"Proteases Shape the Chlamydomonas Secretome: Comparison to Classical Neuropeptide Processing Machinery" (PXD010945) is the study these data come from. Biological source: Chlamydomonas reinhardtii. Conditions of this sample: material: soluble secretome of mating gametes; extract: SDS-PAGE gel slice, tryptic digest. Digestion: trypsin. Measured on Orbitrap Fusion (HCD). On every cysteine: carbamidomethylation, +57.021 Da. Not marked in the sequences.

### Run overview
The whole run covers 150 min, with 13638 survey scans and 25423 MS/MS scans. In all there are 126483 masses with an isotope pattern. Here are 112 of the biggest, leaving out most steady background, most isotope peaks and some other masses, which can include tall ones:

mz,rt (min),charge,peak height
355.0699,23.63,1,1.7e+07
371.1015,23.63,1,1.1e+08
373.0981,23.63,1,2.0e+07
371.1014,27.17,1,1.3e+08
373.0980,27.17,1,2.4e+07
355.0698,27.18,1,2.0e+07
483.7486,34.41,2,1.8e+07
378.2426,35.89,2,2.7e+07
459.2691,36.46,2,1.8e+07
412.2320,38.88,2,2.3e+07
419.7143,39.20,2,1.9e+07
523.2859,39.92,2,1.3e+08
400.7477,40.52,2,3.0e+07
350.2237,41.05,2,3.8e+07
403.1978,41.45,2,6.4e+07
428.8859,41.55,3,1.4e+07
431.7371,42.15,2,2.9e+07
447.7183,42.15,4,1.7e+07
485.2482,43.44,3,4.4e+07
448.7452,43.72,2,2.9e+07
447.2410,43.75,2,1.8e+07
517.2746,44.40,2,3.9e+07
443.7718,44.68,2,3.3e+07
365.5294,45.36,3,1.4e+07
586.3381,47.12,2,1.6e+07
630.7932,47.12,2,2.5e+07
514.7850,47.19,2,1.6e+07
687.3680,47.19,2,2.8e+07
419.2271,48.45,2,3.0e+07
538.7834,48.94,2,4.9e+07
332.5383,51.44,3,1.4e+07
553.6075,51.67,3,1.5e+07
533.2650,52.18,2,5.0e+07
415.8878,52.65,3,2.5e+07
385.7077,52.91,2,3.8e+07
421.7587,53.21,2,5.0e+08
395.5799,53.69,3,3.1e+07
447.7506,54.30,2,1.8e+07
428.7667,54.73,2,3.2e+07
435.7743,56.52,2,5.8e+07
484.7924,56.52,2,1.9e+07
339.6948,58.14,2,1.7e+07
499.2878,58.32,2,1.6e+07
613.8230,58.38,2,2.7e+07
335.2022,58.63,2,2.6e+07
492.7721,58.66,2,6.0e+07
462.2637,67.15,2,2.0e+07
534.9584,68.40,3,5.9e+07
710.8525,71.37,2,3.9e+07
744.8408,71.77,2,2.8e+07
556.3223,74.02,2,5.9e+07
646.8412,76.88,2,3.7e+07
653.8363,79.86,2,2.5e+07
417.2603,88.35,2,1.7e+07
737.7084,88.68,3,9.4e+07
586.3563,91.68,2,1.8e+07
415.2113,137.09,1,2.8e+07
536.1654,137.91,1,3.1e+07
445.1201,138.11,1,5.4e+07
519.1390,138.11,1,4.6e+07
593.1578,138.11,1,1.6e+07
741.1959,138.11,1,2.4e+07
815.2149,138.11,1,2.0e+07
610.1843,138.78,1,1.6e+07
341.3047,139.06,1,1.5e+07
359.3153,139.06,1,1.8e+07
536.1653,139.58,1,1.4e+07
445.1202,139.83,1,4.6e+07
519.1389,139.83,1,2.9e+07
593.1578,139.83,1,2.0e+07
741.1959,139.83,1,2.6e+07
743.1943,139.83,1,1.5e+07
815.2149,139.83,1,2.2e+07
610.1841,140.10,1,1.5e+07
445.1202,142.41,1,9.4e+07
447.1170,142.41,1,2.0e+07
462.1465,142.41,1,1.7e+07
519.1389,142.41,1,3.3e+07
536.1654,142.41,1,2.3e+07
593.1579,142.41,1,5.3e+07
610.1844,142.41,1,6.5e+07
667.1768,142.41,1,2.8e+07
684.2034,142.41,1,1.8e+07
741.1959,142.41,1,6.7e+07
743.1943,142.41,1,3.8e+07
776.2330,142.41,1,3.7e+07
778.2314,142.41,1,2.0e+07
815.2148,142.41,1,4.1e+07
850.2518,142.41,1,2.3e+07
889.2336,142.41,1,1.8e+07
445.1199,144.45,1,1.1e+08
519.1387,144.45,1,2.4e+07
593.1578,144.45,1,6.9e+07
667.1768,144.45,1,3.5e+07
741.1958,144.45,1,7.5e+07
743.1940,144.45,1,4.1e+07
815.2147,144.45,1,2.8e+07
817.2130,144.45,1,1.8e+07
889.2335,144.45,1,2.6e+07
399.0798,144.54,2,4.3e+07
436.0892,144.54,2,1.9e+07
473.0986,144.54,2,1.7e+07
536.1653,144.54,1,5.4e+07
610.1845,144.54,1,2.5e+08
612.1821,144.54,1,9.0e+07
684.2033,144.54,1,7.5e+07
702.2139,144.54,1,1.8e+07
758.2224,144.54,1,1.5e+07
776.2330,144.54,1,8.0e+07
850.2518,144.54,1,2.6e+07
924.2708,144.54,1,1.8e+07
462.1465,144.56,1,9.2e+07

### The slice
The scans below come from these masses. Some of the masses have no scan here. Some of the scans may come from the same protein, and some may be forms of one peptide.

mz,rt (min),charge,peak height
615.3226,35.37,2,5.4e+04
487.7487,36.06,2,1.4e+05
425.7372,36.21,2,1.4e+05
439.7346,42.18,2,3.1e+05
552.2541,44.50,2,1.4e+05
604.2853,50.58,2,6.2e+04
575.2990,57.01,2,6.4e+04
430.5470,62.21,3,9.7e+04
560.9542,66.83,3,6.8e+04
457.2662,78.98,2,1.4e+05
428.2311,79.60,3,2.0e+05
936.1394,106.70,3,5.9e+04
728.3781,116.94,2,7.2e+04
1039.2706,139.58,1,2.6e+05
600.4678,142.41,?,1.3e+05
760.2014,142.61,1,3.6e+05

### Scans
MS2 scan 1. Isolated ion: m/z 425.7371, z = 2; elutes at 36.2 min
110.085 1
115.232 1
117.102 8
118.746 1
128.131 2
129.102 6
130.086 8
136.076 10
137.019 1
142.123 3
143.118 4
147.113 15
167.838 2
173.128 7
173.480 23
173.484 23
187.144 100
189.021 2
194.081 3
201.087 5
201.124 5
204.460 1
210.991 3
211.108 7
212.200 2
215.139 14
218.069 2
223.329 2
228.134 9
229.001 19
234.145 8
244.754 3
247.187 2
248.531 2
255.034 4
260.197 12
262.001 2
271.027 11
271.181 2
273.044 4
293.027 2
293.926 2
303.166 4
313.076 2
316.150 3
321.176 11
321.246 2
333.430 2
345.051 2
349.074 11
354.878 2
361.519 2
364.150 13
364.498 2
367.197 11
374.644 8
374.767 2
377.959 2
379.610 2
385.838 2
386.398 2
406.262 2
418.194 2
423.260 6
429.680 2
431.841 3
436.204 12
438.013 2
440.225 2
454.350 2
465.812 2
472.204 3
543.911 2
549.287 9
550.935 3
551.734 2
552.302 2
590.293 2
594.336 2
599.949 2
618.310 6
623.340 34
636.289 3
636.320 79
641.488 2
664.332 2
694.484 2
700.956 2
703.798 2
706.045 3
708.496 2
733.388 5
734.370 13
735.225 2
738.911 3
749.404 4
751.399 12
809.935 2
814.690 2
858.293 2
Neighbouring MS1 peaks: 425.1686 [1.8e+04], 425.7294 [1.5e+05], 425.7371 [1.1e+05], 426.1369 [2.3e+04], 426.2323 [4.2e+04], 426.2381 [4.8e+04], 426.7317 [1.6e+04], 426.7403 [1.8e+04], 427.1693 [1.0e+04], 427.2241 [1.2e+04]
Fragment annotation: 147.113 -> y1 +K; 260.197 -> y2 +L; 423.260 -> y3 +Y; 552.302 -> y4 +E; 623.340 -> y5 +A; 751.399 -> y6 +Q; 228.134 -> b2 +VQ; 129.102 -> y1-H2O; 130.086 -> y1-NH3; 303.166 -> y5-H2O^2; 733.388 -> y6-H2O; 734.370 -> y6-NH3; 367.197 -> y6-H2O^2; 211.108 -> b2-NH3; 364.150 -> AEY internal; 136.076 -> immonium Y
Possible identities:
1. VQAEYLK (firm, 99%)
Probably co-isolated: TLSLDSSK/2 at m/z 425.73, with 215.139 -> b2; 234.145 -> y2; 321.176 -> y3; 436.204 -> y4; 549.287 -> y5; 636.320 -> y6; 749.404 -> y7

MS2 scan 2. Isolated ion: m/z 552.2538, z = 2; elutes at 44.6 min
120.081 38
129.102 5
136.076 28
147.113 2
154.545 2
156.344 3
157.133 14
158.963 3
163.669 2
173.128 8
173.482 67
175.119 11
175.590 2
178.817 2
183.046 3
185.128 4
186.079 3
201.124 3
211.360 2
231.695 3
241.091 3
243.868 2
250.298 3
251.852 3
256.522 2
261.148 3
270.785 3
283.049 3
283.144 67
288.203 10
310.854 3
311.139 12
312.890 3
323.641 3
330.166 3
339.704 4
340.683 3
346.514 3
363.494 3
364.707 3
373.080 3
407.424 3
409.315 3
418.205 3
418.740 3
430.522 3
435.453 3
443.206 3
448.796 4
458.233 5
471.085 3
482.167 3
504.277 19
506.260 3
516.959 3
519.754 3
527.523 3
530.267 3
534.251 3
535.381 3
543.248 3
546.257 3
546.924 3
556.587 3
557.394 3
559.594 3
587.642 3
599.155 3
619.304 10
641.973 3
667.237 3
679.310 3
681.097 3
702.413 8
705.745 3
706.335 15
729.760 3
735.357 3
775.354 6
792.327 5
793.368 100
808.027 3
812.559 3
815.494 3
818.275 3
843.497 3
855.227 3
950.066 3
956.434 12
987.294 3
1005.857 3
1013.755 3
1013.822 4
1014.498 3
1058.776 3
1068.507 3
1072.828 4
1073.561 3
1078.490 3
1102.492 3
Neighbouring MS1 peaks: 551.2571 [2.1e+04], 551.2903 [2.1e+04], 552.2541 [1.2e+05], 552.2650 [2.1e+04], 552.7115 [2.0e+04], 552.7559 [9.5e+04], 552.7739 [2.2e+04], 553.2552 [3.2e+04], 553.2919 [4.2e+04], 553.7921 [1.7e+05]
Fragment annotation: 175.119 -> y1 +R; 288.203 -> y2 +L; 504.277 -> y4 +SE; 619.304 -> y5 +D; 706.335 -> y6 +S; 793.368 -> y7 +S; 956.434 -> y8 +Y; 311.139 -> b2 +FY; 775.354 -> y7-H2O; 283.144 -> a2; 543.248 -> parent-H2O^2; 330.166 -> SEL internal; 120.081 -> immonium F; 136.076 -> immonium Y
Possible identities:
1. FYSSDSELR (firm, 99%)

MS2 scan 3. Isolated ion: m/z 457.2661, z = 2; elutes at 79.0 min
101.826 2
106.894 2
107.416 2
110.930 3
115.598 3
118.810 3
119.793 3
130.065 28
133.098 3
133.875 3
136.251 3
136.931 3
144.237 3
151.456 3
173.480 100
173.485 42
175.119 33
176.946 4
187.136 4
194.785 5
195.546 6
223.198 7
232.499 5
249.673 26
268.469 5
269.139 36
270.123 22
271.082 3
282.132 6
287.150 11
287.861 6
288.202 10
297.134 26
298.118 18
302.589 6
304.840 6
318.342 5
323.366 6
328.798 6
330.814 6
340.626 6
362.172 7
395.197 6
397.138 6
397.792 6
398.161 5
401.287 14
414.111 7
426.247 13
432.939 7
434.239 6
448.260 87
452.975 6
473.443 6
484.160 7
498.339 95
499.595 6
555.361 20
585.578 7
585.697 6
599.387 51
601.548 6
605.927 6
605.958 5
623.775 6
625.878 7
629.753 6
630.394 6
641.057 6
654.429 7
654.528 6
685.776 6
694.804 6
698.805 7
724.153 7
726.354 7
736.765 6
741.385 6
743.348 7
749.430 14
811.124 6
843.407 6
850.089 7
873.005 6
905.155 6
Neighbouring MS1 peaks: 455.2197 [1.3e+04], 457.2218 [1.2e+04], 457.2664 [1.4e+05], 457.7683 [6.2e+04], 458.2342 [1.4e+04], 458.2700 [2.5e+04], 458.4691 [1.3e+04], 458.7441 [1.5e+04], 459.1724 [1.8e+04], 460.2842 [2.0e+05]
Fragment annotation: 175.119 -> y1 +R; 288.202 -> y2 +L; 401.287 -> y3 +L; 498.339 -> y4 +P; 249.673 -> y4^2; 599.387 -> y5 +T; 297.134 -> b2-H2O; 298.118 -> b2-NH3; 287.150 -> a2; 448.260 -> parent-H2O^2
Possible identities:
1. QWTPLLR (good, 95%)

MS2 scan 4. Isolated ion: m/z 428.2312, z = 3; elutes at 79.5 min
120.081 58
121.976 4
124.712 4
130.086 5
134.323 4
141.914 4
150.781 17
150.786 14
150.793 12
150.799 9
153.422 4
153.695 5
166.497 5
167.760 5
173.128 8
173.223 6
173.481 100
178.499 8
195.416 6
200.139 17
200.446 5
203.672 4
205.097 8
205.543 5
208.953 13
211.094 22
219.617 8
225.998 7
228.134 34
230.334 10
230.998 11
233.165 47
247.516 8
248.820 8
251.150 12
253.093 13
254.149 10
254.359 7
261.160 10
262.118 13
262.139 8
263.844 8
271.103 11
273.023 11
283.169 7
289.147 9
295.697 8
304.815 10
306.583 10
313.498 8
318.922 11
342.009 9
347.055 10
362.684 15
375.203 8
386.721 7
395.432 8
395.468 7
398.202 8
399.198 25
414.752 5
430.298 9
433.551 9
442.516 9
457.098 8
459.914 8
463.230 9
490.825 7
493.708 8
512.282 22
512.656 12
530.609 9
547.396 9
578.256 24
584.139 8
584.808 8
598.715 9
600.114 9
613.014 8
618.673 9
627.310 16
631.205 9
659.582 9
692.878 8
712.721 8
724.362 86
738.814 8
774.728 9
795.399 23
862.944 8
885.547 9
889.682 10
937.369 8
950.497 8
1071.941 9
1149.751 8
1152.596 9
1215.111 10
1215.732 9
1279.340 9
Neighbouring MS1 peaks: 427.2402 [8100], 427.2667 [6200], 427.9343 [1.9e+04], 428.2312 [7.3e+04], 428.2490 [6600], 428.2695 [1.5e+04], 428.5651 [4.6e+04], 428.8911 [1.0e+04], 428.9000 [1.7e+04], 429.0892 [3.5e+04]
Fragment annotation: 262.139 -> y2 +DK; 399.198 -> y3 +H; 512.282 -> y4 +L; 627.310 -> y5 +D; 724.362 -> y6 +P; 362.684 -> y6^2; 795.399 -> y7 +A; 398.202 -> y7^2; 261.160 -> b2 +LF; 375.203 -> b4 +GG; 130.086 -> y1-NH3; 233.165 -> a2; 228.134 -> GGL internal; 262.118 -> FGG internal; 463.230 -> PDLH internal; 578.256 -> PDLHD internal; 120.081 -> immonium F
Possible identities:
1. LFGGLAPDLHDK (firm, 99%)

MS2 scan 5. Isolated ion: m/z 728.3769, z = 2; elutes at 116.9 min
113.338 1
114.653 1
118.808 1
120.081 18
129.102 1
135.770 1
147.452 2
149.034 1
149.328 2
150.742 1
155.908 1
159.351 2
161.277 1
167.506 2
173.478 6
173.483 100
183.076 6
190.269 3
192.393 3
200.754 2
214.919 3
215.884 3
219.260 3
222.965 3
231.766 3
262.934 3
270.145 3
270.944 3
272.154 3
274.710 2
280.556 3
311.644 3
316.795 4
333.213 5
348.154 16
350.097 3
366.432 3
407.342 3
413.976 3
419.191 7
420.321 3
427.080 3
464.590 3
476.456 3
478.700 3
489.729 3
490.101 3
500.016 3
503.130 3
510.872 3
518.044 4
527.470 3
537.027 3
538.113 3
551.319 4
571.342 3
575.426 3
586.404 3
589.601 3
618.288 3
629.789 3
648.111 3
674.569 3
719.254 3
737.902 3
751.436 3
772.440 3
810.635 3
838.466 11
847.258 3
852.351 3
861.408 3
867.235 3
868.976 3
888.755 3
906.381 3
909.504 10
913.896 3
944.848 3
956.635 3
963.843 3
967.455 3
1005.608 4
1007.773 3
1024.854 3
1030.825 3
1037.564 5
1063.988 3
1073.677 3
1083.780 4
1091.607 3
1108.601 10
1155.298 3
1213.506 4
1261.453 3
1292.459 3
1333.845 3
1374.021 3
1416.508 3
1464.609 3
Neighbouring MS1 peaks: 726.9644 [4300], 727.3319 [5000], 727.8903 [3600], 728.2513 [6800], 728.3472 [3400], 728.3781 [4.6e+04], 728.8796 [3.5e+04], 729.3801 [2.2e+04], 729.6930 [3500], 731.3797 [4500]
Fragment annotation: 333.213 -> y3 +SVK; 551.319 -> y5 +FA; 751.436 -> y7 +SL; 838.466 -> y8 +S; 909.504 -> y9 +A; 1037.564 -> y10 +Q; 1108.601 -> y11 +A; 348.154 -> b3 +[Acetyl]-SAF; 419.191 -> b4 +A; 618.288 -> b6 +QA; 129.102 -> y1-H2O; 183.076 -> b2-H2O; 120.081 -> immonium F
Possible identities:
1. [Acetyl]-SAFAQASSLFASVK (firm, 99%)

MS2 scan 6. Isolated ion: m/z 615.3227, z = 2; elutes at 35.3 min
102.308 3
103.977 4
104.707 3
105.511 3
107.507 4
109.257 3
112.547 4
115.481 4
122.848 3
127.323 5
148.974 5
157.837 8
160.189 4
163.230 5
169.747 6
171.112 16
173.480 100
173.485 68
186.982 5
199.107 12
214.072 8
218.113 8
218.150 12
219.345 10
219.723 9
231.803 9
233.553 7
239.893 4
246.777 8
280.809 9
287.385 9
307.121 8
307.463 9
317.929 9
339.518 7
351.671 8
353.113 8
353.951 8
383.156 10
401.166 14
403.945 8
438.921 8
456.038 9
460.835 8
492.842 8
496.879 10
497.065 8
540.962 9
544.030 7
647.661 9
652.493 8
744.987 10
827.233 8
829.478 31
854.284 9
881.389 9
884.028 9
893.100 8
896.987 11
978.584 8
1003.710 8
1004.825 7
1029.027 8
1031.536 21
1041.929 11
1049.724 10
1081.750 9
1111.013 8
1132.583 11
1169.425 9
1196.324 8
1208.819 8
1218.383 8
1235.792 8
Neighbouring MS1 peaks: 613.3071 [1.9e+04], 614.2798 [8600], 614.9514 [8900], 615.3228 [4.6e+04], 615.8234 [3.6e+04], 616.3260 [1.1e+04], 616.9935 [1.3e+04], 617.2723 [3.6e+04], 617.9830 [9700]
Fragment annotation: no assignments
Possible identities: no reliable match

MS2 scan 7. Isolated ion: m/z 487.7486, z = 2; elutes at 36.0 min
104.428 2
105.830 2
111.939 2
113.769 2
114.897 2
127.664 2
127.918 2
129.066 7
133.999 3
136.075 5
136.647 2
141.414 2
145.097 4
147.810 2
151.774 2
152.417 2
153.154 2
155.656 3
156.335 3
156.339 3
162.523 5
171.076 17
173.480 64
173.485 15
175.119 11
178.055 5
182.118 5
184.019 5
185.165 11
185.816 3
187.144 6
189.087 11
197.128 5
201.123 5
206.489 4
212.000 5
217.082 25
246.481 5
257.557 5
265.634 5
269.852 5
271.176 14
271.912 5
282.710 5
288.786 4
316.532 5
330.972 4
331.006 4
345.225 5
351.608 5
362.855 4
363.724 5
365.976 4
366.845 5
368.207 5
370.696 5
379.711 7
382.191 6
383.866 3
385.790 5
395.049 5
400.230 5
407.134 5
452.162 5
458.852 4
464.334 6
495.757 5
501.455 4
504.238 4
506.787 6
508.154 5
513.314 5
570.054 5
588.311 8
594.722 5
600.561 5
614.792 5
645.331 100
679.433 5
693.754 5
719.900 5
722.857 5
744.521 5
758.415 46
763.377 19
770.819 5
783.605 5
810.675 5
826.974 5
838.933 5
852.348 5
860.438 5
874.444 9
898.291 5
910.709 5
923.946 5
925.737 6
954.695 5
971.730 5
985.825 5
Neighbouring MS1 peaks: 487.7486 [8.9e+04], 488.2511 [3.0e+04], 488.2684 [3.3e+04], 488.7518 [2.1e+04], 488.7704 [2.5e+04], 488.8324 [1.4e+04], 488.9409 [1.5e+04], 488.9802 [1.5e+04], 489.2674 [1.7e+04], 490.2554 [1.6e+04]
Fragment annotation: 175.119 -> y1 +R; 588.311 -> y5; 645.331 -> y6 +G; 758.415 -> y7 +I; 379.711 -> y7^2; 217.082 -> b2 +TD; 189.087 -> a2
Possible identities:
1. TDIGGNIER (good, 85%)

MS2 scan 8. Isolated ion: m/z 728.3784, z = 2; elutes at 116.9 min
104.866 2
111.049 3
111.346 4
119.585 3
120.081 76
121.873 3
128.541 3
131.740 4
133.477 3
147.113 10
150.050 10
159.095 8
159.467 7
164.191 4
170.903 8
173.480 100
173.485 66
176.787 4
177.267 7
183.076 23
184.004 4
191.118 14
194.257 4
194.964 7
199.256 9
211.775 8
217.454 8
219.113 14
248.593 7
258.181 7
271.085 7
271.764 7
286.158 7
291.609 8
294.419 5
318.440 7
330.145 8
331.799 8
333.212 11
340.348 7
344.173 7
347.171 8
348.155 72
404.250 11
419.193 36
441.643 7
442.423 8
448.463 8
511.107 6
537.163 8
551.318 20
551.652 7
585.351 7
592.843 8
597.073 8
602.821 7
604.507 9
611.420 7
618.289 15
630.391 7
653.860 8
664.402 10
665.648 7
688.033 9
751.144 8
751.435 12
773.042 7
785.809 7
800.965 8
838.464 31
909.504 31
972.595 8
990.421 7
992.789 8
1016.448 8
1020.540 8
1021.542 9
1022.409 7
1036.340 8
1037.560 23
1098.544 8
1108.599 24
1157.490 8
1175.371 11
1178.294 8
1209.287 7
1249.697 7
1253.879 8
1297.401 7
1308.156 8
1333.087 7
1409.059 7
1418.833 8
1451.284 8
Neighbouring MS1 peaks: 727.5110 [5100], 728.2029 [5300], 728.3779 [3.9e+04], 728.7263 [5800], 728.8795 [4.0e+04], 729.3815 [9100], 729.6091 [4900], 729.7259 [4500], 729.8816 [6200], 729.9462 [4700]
The same precursor as scan 5 and at about the same time. The peaks in common include that scan's b6, y3, y5, y7, y8, y9, y10 and y11.
Fragment annotation: 147.113 -> y1 +K; 333.212 -> y3 +SV; 404.250 -> y4 +A; 551.318 -> y5 +F; 664.402 -> y6 +L; 751.435 -> y7 +S; 838.464 -> y8 +S; 909.504 -> y9 +A; 1037.560 -> y10 +Q; 1108.599 -> y11 +A; 348.155 -> b3 +[Acetyl]-SAF; 419.193 -> b4 +A; 618.289 -> b6 +QA; 1020.540 -> y10-NH3; 183.076 -> b2-H2O; 330.145 -> b3-H2O; 347.171 -> FAQ internal; 120.081 -> immonium F; 1021.542 -> y10-NH3 iso1
Possible identities:
1. [Acetyl]-SAFAQASSLFASVK (firm, 99%)

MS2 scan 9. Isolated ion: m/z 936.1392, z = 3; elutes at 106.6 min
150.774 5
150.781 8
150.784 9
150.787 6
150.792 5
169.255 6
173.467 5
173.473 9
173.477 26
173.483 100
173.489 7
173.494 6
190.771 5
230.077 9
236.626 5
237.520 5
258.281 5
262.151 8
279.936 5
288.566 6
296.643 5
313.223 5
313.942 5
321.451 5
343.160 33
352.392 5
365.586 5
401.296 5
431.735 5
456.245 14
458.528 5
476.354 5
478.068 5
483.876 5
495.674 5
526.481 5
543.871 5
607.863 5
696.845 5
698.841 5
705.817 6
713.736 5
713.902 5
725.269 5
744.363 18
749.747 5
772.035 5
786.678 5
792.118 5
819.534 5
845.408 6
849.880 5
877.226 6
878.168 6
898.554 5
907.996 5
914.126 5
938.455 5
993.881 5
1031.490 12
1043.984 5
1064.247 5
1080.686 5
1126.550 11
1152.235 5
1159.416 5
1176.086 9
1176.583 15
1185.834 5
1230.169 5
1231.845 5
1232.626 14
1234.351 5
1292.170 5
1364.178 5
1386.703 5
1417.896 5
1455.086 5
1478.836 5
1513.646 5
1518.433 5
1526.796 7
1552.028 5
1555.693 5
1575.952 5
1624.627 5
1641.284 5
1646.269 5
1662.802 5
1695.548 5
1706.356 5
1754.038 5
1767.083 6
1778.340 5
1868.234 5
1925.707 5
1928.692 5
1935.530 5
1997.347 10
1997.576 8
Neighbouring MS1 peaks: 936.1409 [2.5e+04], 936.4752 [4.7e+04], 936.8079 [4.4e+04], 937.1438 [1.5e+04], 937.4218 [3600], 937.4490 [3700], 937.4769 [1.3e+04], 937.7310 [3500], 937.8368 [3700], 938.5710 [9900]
Fragment annotation: 262.151 -> y2 +SR; 744.363 -> y7; 845.408 -> y8 +T; 1031.490 -> y9 +W; 1526.796 -> y14; 1126.550 -> y21^2; 1176.086 -> y22^2 +V; 1232.626 -> y23^2 +L; 230.077 -> b2 +ND; 343.160 -> b3 +L; 456.245 -> b4 +L; 1176.583 -> y22^2 iso1
Possible identities:
1. NDLLVDTDSVAHPATLIWTPQAADSR (good, 90%)

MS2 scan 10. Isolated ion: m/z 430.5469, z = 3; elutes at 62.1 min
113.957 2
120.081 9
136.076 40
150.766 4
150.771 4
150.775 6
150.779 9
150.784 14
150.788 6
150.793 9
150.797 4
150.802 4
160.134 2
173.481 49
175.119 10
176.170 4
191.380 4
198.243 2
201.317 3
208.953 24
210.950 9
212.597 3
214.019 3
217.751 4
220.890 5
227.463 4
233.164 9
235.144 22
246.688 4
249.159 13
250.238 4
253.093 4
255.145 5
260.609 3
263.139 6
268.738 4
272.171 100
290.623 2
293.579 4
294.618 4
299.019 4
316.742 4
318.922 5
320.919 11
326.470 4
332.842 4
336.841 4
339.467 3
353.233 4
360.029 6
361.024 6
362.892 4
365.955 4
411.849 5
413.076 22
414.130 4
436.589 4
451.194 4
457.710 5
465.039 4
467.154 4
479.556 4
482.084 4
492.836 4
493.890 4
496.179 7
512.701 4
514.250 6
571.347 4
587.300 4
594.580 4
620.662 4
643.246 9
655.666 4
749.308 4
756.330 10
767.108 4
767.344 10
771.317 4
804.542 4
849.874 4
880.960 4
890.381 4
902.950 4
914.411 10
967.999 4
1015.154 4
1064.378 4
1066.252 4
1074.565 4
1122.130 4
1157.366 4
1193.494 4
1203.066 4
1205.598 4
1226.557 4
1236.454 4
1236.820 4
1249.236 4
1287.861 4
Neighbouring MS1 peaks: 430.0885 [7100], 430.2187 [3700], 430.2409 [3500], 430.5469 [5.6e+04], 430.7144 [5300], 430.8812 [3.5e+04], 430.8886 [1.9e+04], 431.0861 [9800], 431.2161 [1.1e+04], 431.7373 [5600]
Fragment annotation: 175.119 -> y1 +R; 272.171 -> y2 +P; 767.344 -> y7; 914.411 -> y8 +F; 457.710 -> y8^2; 514.250 -> y9^2 +L; 263.139 -> b2 +VY; 255.145 -> y2-NH3; 235.144 -> a2; 120.081 -> immonium F; 136.076 -> immonium Y
Possible identities:
1. VYLFGGEHDPR (firm, 98%)

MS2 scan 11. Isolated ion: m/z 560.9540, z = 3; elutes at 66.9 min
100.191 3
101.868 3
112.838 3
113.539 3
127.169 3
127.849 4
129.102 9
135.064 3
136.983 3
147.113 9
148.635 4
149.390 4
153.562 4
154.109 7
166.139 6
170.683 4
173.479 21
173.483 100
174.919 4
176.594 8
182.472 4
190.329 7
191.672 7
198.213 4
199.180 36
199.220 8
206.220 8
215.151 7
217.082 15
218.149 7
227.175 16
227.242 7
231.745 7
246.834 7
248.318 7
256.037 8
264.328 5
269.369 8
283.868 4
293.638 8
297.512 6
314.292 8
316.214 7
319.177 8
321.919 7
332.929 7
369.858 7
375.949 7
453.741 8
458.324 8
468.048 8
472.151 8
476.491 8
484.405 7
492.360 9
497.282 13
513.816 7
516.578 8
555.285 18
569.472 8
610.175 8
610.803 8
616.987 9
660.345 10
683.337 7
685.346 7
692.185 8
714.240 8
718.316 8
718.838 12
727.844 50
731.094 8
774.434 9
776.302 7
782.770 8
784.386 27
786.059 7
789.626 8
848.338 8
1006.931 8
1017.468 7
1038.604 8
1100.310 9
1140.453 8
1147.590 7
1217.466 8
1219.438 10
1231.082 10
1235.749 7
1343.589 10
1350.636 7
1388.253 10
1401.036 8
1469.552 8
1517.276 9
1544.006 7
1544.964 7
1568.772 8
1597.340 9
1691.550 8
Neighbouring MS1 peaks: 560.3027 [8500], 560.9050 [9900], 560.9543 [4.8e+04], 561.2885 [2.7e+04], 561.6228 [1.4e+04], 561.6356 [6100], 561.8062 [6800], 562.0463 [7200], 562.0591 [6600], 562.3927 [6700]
Fragment annotation: no assignments
Possible identities: no confident match

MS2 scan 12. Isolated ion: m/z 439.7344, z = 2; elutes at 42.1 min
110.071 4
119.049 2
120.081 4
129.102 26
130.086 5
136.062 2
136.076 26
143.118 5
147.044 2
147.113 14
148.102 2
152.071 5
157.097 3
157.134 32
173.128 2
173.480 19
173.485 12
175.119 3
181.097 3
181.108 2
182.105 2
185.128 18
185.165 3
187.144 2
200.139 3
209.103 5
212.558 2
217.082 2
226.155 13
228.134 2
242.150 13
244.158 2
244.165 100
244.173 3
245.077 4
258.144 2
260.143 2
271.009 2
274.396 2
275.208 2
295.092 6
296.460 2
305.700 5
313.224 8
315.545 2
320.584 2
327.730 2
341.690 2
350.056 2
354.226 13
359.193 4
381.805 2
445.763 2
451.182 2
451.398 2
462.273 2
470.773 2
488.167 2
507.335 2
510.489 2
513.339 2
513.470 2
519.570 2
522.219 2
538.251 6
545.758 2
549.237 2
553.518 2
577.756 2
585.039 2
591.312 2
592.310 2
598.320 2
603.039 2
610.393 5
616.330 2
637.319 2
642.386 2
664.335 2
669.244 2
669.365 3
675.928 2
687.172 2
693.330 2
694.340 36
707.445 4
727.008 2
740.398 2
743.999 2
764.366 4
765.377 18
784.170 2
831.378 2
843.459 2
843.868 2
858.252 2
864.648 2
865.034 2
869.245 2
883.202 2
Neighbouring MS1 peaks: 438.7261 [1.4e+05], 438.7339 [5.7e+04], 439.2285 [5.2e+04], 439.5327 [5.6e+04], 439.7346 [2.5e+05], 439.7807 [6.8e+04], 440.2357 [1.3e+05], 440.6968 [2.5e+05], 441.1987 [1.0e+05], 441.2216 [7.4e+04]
Fragment annotation: no assignments
Possible identities: no confident match

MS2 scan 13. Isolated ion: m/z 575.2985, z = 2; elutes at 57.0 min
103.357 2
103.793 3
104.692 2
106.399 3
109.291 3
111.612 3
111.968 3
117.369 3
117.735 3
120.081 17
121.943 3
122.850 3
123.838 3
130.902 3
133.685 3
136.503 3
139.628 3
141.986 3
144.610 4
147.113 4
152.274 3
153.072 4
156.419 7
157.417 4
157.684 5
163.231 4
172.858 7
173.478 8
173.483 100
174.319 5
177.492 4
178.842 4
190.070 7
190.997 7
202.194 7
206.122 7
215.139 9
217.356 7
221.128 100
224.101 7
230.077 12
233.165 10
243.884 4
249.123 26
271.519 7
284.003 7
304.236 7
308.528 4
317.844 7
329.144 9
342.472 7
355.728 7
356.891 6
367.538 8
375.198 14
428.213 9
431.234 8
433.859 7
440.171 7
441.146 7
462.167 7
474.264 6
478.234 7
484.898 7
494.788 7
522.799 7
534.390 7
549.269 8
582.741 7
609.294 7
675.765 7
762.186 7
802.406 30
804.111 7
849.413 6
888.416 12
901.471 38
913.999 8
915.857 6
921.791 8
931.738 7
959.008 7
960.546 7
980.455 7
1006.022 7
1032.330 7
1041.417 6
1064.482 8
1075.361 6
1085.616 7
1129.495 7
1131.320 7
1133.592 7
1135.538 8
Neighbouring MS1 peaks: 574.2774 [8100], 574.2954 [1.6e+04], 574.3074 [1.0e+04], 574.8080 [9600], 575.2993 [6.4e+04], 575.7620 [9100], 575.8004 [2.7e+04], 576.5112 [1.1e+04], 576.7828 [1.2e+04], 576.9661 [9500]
Fragment annotation: 147.113 -> y1 +K; 375.198 -> y3 +NN; 474.264 -> y4 +V; 802.406 -> y7 +DNV; 901.471 -> y8 +V; 249.123 -> b2 +TF; 221.128 -> a2; 329.144 -> VDN internal; 428.213 -> VDNV internal; 120.081 -> immonium F
Possible identities:
1. TFVDNVVNNK (firm, 99%)

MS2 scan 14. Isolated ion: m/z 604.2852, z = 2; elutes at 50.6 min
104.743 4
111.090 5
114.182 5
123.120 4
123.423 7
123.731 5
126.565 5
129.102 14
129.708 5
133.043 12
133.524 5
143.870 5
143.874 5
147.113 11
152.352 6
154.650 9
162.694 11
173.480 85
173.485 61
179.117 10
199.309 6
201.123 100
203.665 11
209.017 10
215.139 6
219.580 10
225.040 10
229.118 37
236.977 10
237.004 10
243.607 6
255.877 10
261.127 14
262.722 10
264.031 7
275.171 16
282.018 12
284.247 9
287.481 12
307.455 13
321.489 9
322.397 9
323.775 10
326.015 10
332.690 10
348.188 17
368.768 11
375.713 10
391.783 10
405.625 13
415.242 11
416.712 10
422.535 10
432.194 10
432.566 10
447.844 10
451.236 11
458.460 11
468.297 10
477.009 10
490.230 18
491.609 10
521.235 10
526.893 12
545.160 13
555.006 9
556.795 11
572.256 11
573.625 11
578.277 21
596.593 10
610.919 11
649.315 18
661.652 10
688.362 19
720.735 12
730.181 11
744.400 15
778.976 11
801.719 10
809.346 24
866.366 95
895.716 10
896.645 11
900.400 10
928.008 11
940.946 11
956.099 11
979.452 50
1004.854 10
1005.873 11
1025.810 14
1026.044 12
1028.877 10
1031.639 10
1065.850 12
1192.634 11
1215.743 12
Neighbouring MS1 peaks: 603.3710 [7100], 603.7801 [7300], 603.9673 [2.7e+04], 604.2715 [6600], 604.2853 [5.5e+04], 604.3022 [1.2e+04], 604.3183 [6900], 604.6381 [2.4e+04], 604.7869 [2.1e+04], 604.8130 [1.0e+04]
Fragment annotation: 147.113 -> y1 +K; 348.188 -> y4 +GSG; 578.277 -> y6 +ET; 649.315 -> y7 +A; 809.346 -> y8 +C; 866.366 -> y9 +G; 979.452 -> y10 +L; 490.230 -> y10^2; 229.118 -> b2 +DI; 129.102 -> y1-H2O; 201.123 -> a2; 133.043 -> immonium C(cam)
Possible identities:
1. DILGCAETGSGK (firm, 99%)

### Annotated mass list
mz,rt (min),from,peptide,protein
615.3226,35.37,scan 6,unknown,-
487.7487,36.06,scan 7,TDIGGNIER,Glycolipid transfer protein domain-containing protein (A0A2K3D402)
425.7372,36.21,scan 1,VQAEYLK,Uncharacterized protein (A0A2K3DH99)
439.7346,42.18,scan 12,unknown,-
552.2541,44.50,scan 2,FYSSDSELR,Folate gamma-glutamyl hydrolase (A0A2K3DIM0)
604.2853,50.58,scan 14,DILGCAETGSGK,RNA helicase (A0A2K3DW82)
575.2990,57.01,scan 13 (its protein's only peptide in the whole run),TFVDNVVNNK,Uncharacterized protein (A0A2K3DZC1) (rests on one peptide)
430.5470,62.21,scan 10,VYLFGGEHDPR,Uncharacterized protein (A0A2K3DVE8)
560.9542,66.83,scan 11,unknown,-
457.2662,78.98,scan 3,QWTPLLR,Uncharacterized protein (A0A2K3DH99)
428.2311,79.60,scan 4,LFGGLAPDLHDK,Folate gamma-glutamyl hydrolase (A0A2K3DIM0)
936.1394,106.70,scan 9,NDLLVDTDSVAHPATLIWTPQAADSR,Folate gamma-glutamyl hydrolase (A0A2K3DIM0)
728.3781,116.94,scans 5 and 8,[Acetyl]-SAFAQASSLFASVK,Glycolipid transfer protein domain-containing protein (A0A2K3D402)
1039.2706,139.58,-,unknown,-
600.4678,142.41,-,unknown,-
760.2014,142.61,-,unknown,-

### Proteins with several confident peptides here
- Scans 1 and 3: 2 peptides of Uncharacterized protein (CHLRE_08g372000v5, A0A2K3DH99). These scans cover residues 248-254 and 291-297 of its 318 residues.
- Scans 2, 4 and 9: 3 peptides of Folate gamma-glutamyl hydrolase (CHLRE_07g315050v5, A0A2K3DIM0). These scans cover residues 11-19 and 139-176 of its 374 residues.
- Scans 5, 7 and 8: 2 peptides of Glycolipid transfer protein domain-containing protein (CHLRE_12g519450v5, A0A2K3D402). These scans cover residues 2-15 and 49-57 of its 201 residues.